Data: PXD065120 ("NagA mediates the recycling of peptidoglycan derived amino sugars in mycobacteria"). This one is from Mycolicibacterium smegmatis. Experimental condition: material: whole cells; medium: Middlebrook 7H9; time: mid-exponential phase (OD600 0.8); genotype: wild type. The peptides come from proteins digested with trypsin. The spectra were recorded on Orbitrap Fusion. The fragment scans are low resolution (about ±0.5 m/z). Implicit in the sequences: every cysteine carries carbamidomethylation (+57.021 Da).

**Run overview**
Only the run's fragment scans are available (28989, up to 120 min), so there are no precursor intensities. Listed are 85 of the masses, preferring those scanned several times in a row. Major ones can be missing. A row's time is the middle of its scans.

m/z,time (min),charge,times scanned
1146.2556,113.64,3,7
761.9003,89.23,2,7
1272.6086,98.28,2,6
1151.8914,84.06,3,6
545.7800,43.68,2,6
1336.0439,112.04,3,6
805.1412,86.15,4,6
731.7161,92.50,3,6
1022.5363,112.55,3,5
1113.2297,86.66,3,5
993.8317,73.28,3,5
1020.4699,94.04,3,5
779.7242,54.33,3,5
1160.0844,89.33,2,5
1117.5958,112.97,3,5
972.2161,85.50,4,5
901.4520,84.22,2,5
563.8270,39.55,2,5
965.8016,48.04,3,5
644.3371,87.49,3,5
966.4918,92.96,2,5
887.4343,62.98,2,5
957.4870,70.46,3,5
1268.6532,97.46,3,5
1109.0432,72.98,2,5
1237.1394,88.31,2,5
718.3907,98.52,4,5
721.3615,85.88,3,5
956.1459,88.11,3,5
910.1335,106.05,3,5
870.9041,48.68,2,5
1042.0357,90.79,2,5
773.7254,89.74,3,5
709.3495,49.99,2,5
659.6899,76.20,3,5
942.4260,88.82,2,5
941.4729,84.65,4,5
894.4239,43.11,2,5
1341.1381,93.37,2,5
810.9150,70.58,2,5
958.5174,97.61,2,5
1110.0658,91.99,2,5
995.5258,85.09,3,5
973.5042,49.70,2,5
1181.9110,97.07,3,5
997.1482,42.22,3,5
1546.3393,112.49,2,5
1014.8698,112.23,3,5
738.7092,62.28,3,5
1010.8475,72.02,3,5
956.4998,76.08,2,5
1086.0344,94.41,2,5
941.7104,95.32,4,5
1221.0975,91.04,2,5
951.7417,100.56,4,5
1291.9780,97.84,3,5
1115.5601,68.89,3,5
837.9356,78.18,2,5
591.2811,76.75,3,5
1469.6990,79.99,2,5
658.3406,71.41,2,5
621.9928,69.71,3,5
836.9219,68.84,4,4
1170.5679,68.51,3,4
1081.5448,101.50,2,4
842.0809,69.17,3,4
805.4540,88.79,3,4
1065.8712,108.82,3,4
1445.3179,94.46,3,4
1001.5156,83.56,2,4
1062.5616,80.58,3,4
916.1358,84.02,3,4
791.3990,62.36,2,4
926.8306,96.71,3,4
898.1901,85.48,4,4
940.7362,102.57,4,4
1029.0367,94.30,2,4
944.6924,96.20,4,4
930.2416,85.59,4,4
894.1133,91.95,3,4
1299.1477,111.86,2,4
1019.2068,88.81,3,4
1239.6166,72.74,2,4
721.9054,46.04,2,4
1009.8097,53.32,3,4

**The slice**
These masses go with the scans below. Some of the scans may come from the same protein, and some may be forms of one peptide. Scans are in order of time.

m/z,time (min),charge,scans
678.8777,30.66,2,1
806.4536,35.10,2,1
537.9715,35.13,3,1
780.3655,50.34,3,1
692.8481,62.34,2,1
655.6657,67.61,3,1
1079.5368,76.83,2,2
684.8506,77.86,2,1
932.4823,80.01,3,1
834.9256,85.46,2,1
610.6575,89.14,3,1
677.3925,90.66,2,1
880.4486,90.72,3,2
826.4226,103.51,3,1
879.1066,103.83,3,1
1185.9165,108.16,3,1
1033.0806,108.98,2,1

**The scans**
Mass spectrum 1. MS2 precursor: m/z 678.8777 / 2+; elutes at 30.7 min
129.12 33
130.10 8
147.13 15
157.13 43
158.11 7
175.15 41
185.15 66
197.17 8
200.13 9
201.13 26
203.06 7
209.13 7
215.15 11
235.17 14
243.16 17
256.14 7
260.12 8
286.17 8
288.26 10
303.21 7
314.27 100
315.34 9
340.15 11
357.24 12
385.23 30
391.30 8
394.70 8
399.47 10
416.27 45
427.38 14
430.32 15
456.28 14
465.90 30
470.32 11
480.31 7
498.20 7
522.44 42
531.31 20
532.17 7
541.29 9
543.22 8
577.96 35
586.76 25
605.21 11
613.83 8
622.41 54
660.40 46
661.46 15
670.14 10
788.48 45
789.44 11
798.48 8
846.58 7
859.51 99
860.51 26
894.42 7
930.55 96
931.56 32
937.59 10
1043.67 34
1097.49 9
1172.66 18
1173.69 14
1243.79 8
Assigned peaks: 175.15 -> y1+ | 303.21 -> y2+ | 416.27 -> y3+ | 531.31 -> y4+ | 660.40 -> y5+ | 788.48 -> y6+ | 394.70 -> y6++ | 859.51 -> y7+ | 430.32 -> y7++ | 930.55 -> y8+ | 465.90 -> y8++ | 1043.67 -> y9+ | 522.44 -> y9++ | 1172.66 -> y10+ | 586.76 -> y10++ | 1243.79 -> y11+ | 622.41 -> y11++ | 185.15 -> b2+ | 314.27 -> b3+ | 427.38 -> b4+ | 498.20 -> b5+ | 480.31 -> b5-H2O+ | 470.32 -> a5+ | 798.48 -> a8+ | 157.13 -> a2+ or y1-H2O+ | 286.17 -> a3+ or y2-NH3+ | 670.14 -> precursor-H2O++ | 532.17 -> y4+ 13C | 661.46 -> y5+ 13C | 789.44 -> y6+ 13C | 860.51 -> y7+ 13C | 931.56 -> y8+ 13C | 1173.69 -> y10+ 13C
Leading candidate: IAELAAKEDLQR, probability 99%
Source protein: Poly(A) polymerase PcnA (pcnB, I7GBZ5)

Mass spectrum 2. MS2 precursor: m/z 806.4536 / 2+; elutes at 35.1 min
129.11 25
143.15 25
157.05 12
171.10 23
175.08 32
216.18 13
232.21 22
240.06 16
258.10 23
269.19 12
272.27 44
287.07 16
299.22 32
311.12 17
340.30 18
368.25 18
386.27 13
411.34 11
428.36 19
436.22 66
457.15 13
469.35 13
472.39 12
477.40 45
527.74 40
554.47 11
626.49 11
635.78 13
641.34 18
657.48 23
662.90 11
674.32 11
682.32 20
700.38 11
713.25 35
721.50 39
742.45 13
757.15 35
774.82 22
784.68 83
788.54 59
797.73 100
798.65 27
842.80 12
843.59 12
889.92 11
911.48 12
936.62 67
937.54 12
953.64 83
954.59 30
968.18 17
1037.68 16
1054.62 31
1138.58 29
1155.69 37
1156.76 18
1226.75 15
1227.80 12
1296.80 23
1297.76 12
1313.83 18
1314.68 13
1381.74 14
Assigned peaks: 175.08 -> y1+ | 272.27 -> y2+ | 428.36 -> y3+ | 626.49 -> y5+ | 953.64 -> y8+ | 477.40 -> y8++ | 1054.62 -> y9+ | 527.74 -> y9++ | 1155.69 -> y10+ | 1226.75 -> y11+ | 1313.83 -> y12+ | 657.48 -> y12++ | 721.50 -> y13++ | 757.15 -> y14++ | 171.10 -> b2+ | 299.22 -> b3+ | 386.27 -> b4+ | 457.15 -> b5+ | 157.05 -> y1-H2O+ | 411.34 -> y3-NH3+ | 1037.68 -> y9-NH3+ | 1138.58 -> y10-NH3+ | 1296.80 -> y12-NH3+ | 368.25 -> b4-H2O+ | 641.34 -> b7-H2O+ | 143.15 -> a2+ | 797.73 -> precursor-H2O++ | 954.59 -> y8+ 13C | 1156.76 -> y10+ 13C | 1227.80 -> y11+ 13C | 1297.76 -> y12-NH3+ 13C | 1314.68 -> y12+ 13C
Leading candidate: VAQSATTPVMVVRPR, probability 99%
Source protein: Universal stress protein MSMEG_3950/MSMEI_3859 (MSMEG_3950, A0QZA1)

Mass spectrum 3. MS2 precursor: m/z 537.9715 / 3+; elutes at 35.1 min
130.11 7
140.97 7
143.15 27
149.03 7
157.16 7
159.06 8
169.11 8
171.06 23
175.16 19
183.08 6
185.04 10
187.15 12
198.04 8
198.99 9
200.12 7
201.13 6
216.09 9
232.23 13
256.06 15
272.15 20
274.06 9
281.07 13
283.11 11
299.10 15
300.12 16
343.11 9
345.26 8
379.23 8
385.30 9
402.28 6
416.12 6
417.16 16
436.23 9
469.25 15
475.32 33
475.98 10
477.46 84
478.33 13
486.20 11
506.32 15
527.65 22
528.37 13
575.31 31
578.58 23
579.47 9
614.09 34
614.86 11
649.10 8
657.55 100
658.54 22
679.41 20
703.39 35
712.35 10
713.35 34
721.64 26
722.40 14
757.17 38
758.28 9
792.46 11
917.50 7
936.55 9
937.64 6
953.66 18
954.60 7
Same neutral mass as scan 2, in a different charge state and at about the same time. The peaks in common include that scan's b3+, y1+, y2+, y8+, y8++, y12++, y13++ and y14++.
Assigned peaks: 175.16 -> y1+ | 272.15 -> y2+ | 953.66 -> y8+ | 477.46 -> y8++ | 578.58 -> y10++ | 614.09 -> y11++ | 657.55 -> y12++ | 721.64 -> y13++ | 757.17 -> y14++ | 171.06 -> b2+ | 299.10 -> b3+ | 157.16 -> y1-H2O+ | 281.07 -> b3-H2O+ | 143.15 -> a2+ | 954.60 -> y8+ 13C
Leading candidate: VAQSATTPVMVVRPR, probability 99%
Source protein: Universal stress protein MSMEG_3950/MSMEI_3859 (MSMEG_3950, A0QZA1)

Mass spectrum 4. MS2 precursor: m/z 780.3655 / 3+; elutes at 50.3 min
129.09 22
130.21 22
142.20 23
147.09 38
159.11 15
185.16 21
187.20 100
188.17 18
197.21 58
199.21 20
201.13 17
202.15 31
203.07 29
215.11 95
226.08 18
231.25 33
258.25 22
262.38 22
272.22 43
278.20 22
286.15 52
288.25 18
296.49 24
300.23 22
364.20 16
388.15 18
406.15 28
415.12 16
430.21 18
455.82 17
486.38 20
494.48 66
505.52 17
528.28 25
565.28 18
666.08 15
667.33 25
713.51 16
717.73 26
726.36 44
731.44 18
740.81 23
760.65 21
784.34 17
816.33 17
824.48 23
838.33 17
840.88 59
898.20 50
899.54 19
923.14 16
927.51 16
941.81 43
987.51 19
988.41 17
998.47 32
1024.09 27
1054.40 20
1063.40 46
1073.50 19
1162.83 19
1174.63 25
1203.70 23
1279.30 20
Assigned peaks: 147.09 -> y1+ | 406.15 -> y3+ | 987.51 -> y8+ | 494.48 -> y8++ | 1203.70 -> y10+ | 726.36 -> y12++ | 784.34 -> y13++ | 840.88 -> y14++ | 898.20 -> y15++ | 941.81 -> y16++ | 998.47 -> y17++ | 666.08 -> y17+++ | 1063.40 -> y18++ | 215.11 -> b2+ | 129.09 -> y1-H2O+ | 388.15 -> y3-H2O+ | 528.28 -> b5-NH3+ | 1024.09 -> b18-H2O++ | 187.20 -> a2+
Leading candidate: LTENSDLDFTTDARPEQMQK, probability 99%
Source protein: Poly(A) polymerase PcnA (pcnB, I7GBZ5)

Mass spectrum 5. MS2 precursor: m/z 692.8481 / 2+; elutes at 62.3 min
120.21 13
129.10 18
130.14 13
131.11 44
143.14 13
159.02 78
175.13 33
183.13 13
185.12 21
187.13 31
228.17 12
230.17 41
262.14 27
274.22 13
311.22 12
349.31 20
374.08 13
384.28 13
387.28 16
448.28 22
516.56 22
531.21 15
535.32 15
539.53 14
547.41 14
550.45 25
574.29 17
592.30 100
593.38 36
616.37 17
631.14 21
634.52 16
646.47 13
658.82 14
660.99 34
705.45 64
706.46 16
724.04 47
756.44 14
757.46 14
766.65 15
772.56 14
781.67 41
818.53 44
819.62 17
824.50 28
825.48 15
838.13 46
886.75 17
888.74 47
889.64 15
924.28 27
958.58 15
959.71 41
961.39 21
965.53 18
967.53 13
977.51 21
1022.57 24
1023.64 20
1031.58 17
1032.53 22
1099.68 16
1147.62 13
Assigned peaks: 175.13 -> y1+ | 349.31 -> y3+ | 448.28 -> y4+ | 535.32 -> y5+ | 592.30 -> y6+ | 705.45 -> y7+ | 818.53 -> y8+ | 965.53 -> y9+ | 1022.57 -> y10+ | 574.29 -> y6-H2O+ | 262.14 -> y2+ or b3+ | 120.21 -> Imm-F | 593.38 -> y6+ 13C | 706.46 -> y7+ 13C | 819.62 -> y8+ 13C | 1023.64 -> y10+ 13C
Leading candidate: GGFTGM[+15.9949]LLGSVSSR, probability 99%
Source protein: Universal stress protein MSMEG_3950/MSMEI_3859 (MSMEG_3950, A0QZA1)

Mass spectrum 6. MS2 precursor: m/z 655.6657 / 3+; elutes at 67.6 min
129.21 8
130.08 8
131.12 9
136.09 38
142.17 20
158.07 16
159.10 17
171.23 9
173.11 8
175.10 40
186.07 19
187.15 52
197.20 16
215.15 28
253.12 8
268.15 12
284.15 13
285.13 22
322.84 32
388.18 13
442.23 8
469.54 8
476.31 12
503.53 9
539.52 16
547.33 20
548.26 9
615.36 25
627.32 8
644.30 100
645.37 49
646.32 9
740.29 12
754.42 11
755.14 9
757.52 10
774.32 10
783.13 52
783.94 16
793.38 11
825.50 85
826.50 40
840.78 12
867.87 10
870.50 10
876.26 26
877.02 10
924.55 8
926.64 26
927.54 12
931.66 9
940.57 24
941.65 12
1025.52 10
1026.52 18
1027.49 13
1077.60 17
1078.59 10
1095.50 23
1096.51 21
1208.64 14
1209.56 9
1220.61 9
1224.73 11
Assigned peaks: 175.10 -> y1+ | 159.10 -> y3++ | 388.18 -> y4+ | 615.36 -> y7+ | 825.50 -> y9+ | 940.57 -> y10+ | 1077.60 -> y11+ | 539.52 -> y11++ | 1224.73 -> y12+ | 754.42 -> y15++ | 503.53 -> y15+++ | 783.13 -> y16++ | 876.26 -> y18++ | 926.64 -> y19++ | 215.15 -> b2+ | 1025.52 -> b10+ | 158.07 -> y1-NH3+ | 197.20 -> b2-H2O+ | 268.15 -> b3-H2O+ | 870.50 -> b9-H2O+ | 187.15 -> a2+ | 826.50 -> y9+ 13C | 941.65 -> y10+ 13C | 1078.59 -> y11+ 13C
Leading candidate: ITADGPGEFHDPLGGLAAAR, probability 99%
Source protein: Poly(A) polymerase PcnA (pcnB, I7GBZ5)

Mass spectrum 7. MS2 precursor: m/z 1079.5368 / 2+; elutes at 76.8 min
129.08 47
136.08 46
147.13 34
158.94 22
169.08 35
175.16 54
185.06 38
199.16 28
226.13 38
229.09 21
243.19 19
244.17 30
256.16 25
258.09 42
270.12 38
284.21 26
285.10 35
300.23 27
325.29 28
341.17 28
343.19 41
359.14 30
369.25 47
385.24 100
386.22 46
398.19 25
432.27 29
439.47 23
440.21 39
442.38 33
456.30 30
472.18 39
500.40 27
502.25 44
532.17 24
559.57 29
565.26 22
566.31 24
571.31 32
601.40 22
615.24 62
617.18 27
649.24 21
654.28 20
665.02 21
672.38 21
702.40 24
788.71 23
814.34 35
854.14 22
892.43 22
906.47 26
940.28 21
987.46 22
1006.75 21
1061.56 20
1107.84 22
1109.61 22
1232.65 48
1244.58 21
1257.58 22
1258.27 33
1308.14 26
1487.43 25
Assigned peaks: 175.16 -> y1+ | 385.24 -> y3+ | 500.40 -> y4+ | 615.24 -> y5+ | 906.47 -> y8+ | 244.17 -> b2+ | 343.19 -> b3+ | 456.30 -> b4+ | 571.31 -> b5+ | 270.12 -> y2-H2O+ | 987.46 -> y9-H2O+ | 226.13 -> b2-H2O+ | 325.29 -> b3-H2O+ | 654.28 -> y6-H2O+ or b6-H2O+ | 672.38 -> b6+ or y6+
Leading candidate: DKVLDTPSAPEVSFGDDPLR, probability 99%
Source protein: Poly(A) polymerase PcnA (pcnB, I7GBZ5)

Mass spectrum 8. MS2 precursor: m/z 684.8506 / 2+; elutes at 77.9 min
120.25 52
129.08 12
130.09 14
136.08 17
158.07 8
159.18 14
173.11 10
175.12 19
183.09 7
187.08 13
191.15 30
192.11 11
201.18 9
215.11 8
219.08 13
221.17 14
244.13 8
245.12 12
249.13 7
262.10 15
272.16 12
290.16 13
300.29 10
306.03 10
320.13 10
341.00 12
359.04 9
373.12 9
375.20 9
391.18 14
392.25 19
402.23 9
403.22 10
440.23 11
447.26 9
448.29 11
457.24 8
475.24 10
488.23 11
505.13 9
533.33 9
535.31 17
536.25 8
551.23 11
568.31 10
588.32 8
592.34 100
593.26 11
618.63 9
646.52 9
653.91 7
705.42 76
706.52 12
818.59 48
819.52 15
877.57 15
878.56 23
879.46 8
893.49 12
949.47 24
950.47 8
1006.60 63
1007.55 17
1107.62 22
Compared with scan 5, the neutral mass is about 16.00 Da lighter. Recurring here: scan 5's y1+, y4+, y5+, y6+, y7+ and y8+. Moved by the same mass: that scan's y9+ to 949.47, y10+ to 1006.60.
Assigned peaks: 175.12 -> y1+ | 448.29 -> y4+ | 535.31 -> y5+ | 592.34 -> y6+ | 705.42 -> y7+ | 818.59 -> y8+ | 949.47 -> y9+ | 1006.60 -> y10+ | 551.23 -> b6+ | 158.07 -> y1-NH3+ | 402.23 -> b5-H2O+ | 533.33 -> b6-H2O+ | 392.25 -> a5+ | 893.49 -> a10+ | 245.12 -> y2-NH3+ or b3-NH3+ | 262.10 -> y2+ or b3+ | 1107.62 -> y11+ or b12+ | 120.25 -> Imm-F | 593.26 -> y6+ 13C | 706.52 -> y7+ 13C | 819.52 -> y8+ 13C | 950.47 -> y9+ 13C | 1007.55 -> y10+ 13C
Leading candidate: GGFTGMLLGSVSSR, probability 99%
Source protein: Universal stress protein MSMEG_3950/MSMEI_3859 (MSMEG_3950, A0QZA1)

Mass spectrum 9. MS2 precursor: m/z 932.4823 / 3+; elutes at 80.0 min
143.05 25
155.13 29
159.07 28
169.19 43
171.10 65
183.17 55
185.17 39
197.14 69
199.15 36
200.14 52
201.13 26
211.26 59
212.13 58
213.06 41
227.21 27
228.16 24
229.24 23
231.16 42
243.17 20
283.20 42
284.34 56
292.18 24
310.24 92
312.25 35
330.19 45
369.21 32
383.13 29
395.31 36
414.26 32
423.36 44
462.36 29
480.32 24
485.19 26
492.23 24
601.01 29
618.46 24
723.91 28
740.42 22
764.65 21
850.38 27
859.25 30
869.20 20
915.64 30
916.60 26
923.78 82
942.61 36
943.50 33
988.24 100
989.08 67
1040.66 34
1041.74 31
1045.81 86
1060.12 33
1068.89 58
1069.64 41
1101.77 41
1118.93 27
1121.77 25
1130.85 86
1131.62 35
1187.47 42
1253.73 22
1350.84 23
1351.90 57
Assigned peaks: 618.46 -> y5+ | 723.91 -> y13++ | 988.24 -> y19++ | 1045.81 -> y20++ | 1130.85 -> y22++ | 1187.47 -> y23++ | 211.26 -> b2+ | 310.24 -> b3+ | 423.36 -> b4+ | 1121.77 -> y22-H2O++ | 292.18 -> b3-H2O+ | 183.17 -> a2+
Leading candidate: LPVLLGIDGSPASEVATSHAFDEASRR, probability 90%
Source protein: Universal stress protein MSMEG_3950/MSMEI_3859 (MSMEG_3950, A0QZA1)

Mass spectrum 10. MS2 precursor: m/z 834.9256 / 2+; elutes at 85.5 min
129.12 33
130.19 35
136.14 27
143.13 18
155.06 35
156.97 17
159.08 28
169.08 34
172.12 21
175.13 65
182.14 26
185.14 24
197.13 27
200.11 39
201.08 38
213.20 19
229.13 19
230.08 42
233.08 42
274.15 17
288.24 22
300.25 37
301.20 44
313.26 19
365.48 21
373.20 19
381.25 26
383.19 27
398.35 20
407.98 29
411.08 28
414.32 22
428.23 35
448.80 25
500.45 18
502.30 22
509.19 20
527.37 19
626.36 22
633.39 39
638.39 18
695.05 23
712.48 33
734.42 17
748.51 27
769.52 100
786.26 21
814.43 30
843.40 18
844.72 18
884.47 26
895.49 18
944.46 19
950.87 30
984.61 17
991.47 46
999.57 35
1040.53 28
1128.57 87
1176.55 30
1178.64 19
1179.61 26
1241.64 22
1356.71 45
Assigned peaks: 175.13 -> y1+ | 288.24 -> y2+ | 712.48 -> y6+ | 769.52 -> y7+ | 884.47 -> y8+ | 999.57 -> y9+ | 1128.57 -> y10+ | 1241.64 -> y11+ | 1356.71 -> y12+ | 200.11 -> b2+ | 313.26 -> b3+ | 428.23 -> b4+ | 182.14 -> b2-H2O+ | 172.12 -> a2+ | 500.45 -> y4+ or y9++
Leading candidate: QAIDLEDDGPDLVLR, probability 99%
Source protein: Poly(A) polymerase PcnA (pcnB, I7GBZ5)

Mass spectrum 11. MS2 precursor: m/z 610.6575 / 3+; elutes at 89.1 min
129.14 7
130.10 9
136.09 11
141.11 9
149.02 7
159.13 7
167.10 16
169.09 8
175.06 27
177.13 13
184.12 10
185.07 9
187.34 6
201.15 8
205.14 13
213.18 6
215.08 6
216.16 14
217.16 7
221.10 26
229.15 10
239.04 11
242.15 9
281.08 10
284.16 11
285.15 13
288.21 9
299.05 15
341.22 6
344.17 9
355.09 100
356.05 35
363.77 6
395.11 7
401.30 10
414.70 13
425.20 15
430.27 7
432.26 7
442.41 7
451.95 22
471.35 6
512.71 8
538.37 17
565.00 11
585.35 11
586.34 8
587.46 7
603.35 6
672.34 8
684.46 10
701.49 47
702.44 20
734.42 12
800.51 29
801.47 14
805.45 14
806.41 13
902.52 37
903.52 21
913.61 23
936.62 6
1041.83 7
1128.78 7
Assigned peaks: 175.06 -> y1+ | 288.21 -> y2+ | 425.20 -> y3+ | 213.18 -> y3++ | 538.37 -> y4+ | 701.49 -> y5+ | 800.51 -> y6+ | 913.61 -> y7+ | 1041.83 -> y8+ | 1128.78 -> y9+ | 565.00 -> y9++ | 672.34 -> y11++ | 603.35 -> b5+ | 395.11 -> b7++ | 684.46 -> y5-NH3+ | 242.15 -> b2-H2O+ | 341.22 -> b3-H2O+ | 471.35 -> b4-NH3+ | 585.35 -> b5-H2O+ | 136.09 -> Imm-Y | 801.47 -> y6+ 13C
Leading candidate: QMVEDVSQLVYLHLR, probability 99%
Source protein: Poly(A) polymerase PcnA (pcnB, I7GBZ5)

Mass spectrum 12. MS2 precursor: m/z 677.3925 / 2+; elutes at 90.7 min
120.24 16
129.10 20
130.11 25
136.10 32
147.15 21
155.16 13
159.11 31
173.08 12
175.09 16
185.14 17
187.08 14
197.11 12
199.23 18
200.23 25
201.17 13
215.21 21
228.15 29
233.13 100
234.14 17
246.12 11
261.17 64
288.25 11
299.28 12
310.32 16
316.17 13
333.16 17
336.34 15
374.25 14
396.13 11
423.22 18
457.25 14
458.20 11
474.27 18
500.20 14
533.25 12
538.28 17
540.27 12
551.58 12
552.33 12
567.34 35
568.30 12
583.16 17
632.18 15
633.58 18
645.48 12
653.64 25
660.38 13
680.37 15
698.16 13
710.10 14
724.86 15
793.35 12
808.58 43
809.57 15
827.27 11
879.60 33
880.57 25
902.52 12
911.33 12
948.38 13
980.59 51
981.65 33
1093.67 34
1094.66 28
Assigned peaks: 147.15 -> y1+ | 310.32 -> y2+ | 423.22 -> y3+ | 567.34 -> y5+ | 680.37 -> y6+ | 808.58 -> y8+ | 879.60 -> y9+ | 980.59 -> y10+ | 1093.67 -> y11+ | 261.17 -> b2+ | 374.25 -> b3+ | 129.10 -> y1-H2O+ | 130.11 -> y1-NH3+ | 457.25 -> b4-H2O+ | 233.13 -> a2+ | 136.10 -> Imm-Y | 568.30 -> y5+ 13C | 809.57 -> y8+ 13C | 981.65 -> y10+ 13C | 1094.66 -> y11+ 13C
Leading candidate: FLLTAGAIGSLYK, probability 99%
Source protein: L-serine dehydratase (sdaA, I7FM83)

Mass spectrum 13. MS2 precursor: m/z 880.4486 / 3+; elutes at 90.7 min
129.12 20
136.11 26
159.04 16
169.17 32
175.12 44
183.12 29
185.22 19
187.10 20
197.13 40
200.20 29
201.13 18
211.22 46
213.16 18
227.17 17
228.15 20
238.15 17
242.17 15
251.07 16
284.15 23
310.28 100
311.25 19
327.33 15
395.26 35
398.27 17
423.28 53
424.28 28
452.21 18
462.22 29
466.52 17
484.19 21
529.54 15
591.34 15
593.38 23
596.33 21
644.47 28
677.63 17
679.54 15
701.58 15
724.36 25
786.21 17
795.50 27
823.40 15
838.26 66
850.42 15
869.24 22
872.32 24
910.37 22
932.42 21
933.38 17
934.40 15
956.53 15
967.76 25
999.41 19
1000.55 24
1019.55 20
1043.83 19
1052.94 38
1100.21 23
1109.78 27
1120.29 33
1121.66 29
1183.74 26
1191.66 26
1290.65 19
Against scan 9, this peptide measures about 156.10 Da lighter. The peaks in common include that scan's b2+, b3+ and b4+. Moved by the same mass, divided by the ion's charge: scan 9's y5+ to 462.22 (y4+ here), y20++ to 967.76 (y19++ here), y22++ to 1052.94 (y21++ here).
Assigned peaks: 175.12 -> y1+ | 462.22 -> y4+ | 724.36 -> y6+ | 795.50 -> y7+ | 398.27 -> y7++ | 932.42 -> y8+ | 1019.55 -> y9+ | 1191.66 -> y11+ | 596.33 -> y11++ | 1290.65 -> y12+ | 838.26 -> y16++ | 967.76 -> y19++ | 1052.94 -> y21++ | 211.22 -> b2+ | 310.28 -> b3+ | 423.28 -> b4+ | 593.38 -> b6+ | 1100.21 -> y22-H2O++ | 183.12 -> a2+
Leading candidate: LPVLLGIDGSPASEVATSHAFDEASR, probability 99%
Source protein: Universal stress protein MSMEG_3950/MSMEI_3859 (MSMEG_3950, A0QZA1)

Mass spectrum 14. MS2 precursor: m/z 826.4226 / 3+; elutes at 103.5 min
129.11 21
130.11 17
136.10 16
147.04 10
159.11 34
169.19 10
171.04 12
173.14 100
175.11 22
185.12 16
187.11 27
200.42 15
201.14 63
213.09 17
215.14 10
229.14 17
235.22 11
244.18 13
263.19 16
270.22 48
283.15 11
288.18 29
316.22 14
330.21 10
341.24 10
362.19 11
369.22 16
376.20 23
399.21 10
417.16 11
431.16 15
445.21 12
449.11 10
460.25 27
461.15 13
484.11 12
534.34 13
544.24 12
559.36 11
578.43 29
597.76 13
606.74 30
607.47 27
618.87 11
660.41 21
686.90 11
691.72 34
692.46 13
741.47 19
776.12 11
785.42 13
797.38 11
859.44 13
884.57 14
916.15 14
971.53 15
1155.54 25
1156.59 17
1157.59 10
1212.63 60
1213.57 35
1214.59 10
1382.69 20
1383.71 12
Assigned peaks: 175.11 -> y1+ | 460.25 -> y4+ | 559.36 -> y5+ | 660.41 -> y6+ | 797.38 -> y7+ | 884.57 -> y8+ | 971.53 -> y9+ | 1155.54 -> y11+ | 578.43 -> y11++ | 1212.63 -> y12+ | 606.74 -> y12++ | 1382.69 -> y14+ | 691.72 -> y14++ | 741.47 -> y15++ | 201.14 -> b2+ | 288.18 -> b3+ | 534.34 -> b5+ | 270.22 -> b3-H2O+ | 369.22 -> b4-H2O+ | 173.14 -> a2+ | 1156.59 -> y11+ 13C | 1213.57 -> y12+ 13C | 1383.71 -> y14+ 13C
Leading candidate: TVSVFDLFSVGIGPSSSHTVGPMR, probability 99%
Source protein: L-serine dehydratase (sdaA, I7FM83)

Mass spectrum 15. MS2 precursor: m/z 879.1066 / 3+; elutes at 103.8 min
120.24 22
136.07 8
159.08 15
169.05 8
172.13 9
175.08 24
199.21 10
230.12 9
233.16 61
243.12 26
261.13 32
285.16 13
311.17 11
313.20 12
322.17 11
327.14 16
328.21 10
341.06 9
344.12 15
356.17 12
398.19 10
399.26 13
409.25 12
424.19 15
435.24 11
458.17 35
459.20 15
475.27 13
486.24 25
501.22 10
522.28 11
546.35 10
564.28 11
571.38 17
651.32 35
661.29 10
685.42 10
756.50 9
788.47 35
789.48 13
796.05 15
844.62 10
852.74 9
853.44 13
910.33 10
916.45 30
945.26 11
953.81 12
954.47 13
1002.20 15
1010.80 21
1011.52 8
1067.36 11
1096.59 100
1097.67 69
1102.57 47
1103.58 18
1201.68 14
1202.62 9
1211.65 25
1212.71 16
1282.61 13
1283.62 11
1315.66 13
Assigned peaks: 175.08 -> y1+ | 322.17 -> y2+ | 435.24 -> y3+ | 564.28 -> y4+ | 651.32 -> y5+ | 788.47 -> y6+ | 916.45 -> y7+ | 1102.57 -> y8+ | 1201.68 -> y9+ | 1315.66 -> y10+ | 796.05 -> y12++ | 910.33 -> y15++ | 953.81 -> y16++ | 1010.80 -> y17++ | 1067.36 -> y18++ | 261.13 -> b2+ | 661.29 -> b13++ | 243.12 -> b2-H2O+ | 486.24 -> b5-NH3+ | 233.16 -> a2+ | 475.27 -> a5+ | 159.08 -> Imm-W | 789.48 -> y6+ 13C | 1103.58 -> y8+ 13C | 1202.62 -> y9+ 13C
Leading candidate: FLAGNILSDGGFQNVWQHSELFR, probability 99%
Source protein: Mycofactocin maturase MftC (mftC, A0QSB8)

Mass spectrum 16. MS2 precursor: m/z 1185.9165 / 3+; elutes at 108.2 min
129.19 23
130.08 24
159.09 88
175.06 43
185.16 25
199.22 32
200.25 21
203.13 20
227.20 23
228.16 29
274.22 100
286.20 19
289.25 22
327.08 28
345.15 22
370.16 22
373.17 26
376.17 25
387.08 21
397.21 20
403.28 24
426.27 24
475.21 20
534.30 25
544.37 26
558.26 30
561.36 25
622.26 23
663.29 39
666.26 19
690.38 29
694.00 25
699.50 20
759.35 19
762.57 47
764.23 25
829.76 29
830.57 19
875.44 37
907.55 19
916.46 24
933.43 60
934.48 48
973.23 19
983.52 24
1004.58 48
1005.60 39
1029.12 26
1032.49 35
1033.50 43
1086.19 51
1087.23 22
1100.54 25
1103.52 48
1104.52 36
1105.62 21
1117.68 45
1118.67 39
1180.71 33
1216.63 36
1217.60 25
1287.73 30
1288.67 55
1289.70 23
Assigned peaks: 175.06 -> y1+ | 289.25 -> y3+ | 376.17 -> y4+ | 561.36 -> y6+ | 690.38 -> y7+ | 933.43 -> y9+ | 1032.49 -> y10+ | 1103.52 -> y11+ | 1216.63 -> y12+ | 1287.73 -> y13+ | 694.00 -> y14++ | 227.20 -> b2+ | 558.26 -> b5+ | 983.52 -> b9+ | 1029.12 -> b18++ | 916.46 -> y9-NH3+ | 199.22 -> a2+ | 159.09 -> Imm-W | 1104.52 -> y11+ 13C | 1217.60 -> y12+ 13C
Leading candidate: LLTDDPGRDPVYAEDWVNLVALAVNEENASGGR, probability 99%
Source protein: L-serine dehydratase (sdaA, I7FM83)

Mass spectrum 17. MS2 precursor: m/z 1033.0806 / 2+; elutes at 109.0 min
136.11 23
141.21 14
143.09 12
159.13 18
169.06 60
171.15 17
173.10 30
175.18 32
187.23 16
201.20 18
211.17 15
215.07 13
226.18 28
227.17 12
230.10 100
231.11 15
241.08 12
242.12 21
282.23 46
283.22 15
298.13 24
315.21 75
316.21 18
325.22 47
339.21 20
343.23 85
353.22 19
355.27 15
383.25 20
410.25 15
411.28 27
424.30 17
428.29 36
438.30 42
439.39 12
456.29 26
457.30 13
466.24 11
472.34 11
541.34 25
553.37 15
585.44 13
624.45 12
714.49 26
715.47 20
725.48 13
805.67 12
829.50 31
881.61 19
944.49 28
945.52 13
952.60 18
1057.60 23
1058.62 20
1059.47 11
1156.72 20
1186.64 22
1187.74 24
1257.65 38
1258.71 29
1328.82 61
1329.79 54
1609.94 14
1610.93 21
Assigned peaks: 175.18 -> y1+ | 472.34 -> y4+ | 585.44 -> y5+ | 714.49 -> y6+ | 829.50 -> y7+ | 944.49 -> y8+ | 1057.60 -> y9+ | 1186.64 -> y10+ | 1257.65 -> y11+ | 1328.82 -> y12+ | 1609.94 -> y15+ | 805.67 -> y15++ | 173.10 -> b2+ | 230.10 -> b3+ | 343.23 -> b4+ | 456.29 -> b5+ | 553.37 -> b6+ | 624.45 -> b7+ | 325.22 -> b4-H2O+ | 438.30 -> b5-H2O+ | 315.21 -> a4+ | 428.29 -> a5+ | 439.39 -> b5-H2O+ 13C | 945.52 -> y8+ 13C | 1258.71 -> y11+ 13C | 1329.79 -> y12+ 13C
Leading candidate: TAGLLPAIAAELDDEILLAR, probability 99%
Source protein: Glycerol kinase (glpK, A0R726)

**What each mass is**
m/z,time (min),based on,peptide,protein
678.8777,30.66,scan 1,IAELAAKEDLQR,pcnB
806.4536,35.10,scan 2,VAQSATTPVMVVRPR,MSMEG_3950
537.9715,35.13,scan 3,VAQSATTPVMVVRPR,MSMEG_3950
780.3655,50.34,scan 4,LTENSDLDFTTDARPEQMQK,pcnB
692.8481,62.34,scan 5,GGFTGM[+15.9949]LLGSVSSR,MSMEG_3950
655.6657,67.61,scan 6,ITADGPGEFHDPLGGLAAAR,pcnB
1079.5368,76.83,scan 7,DKVLDTPSAPEVSFGDDPLR,pcnB
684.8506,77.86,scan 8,GGFTGMLLGSVSSR,MSMEG_3950
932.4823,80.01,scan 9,LPVLLGIDGSPASEVATSHAFDEASRR,MSMEG_3950
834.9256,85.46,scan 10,QAIDLEDDGPDLVLR,pcnB
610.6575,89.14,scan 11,QMVEDVSQLVYLHLR,pcnB
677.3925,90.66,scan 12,FLLTAGAIGSLYK,sdaA
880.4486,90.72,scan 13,LPVLLGIDGSPASEVATSHAFDEASR,MSMEG_3950
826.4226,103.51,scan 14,TVSVFDLFSVGIGPSSSHTVGPMR,sdaA
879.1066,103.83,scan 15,FLAGNILSDGGFQNVWQHSELFR,mftC
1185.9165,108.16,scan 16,LLTDDPGRDPVYAEDWVNLVALAVNEENASGGR,sdaA
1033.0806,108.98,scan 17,TAGLLPAIAAELDDEILLAR,glpK

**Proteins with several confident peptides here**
- Scans 1, 4, 6, 7, 10 and 11: 6 peptides of Poly(A) polymerase PcnA (pcnB, I7GBZ5). These scans cover residues 54-73, 144-183, 280-294, 341-355 and 413-424 of its 480 residues.
- Scans 2, 3, 5, 8, 9 and 13: 4 peptides of Universal stress protein MSMEG_3950/MSMEI_3859 (MSMEG_3950, A0QZA1). These scans cover residues 159-185 and 266-294 of its 294 residues.
- Scans 12, 14 and 16: 3 peptides of L-serine dehydratase (sdaA, I7FM83). These scans cover residues 2-25, 249-281 and 319-331 of its 462 residues.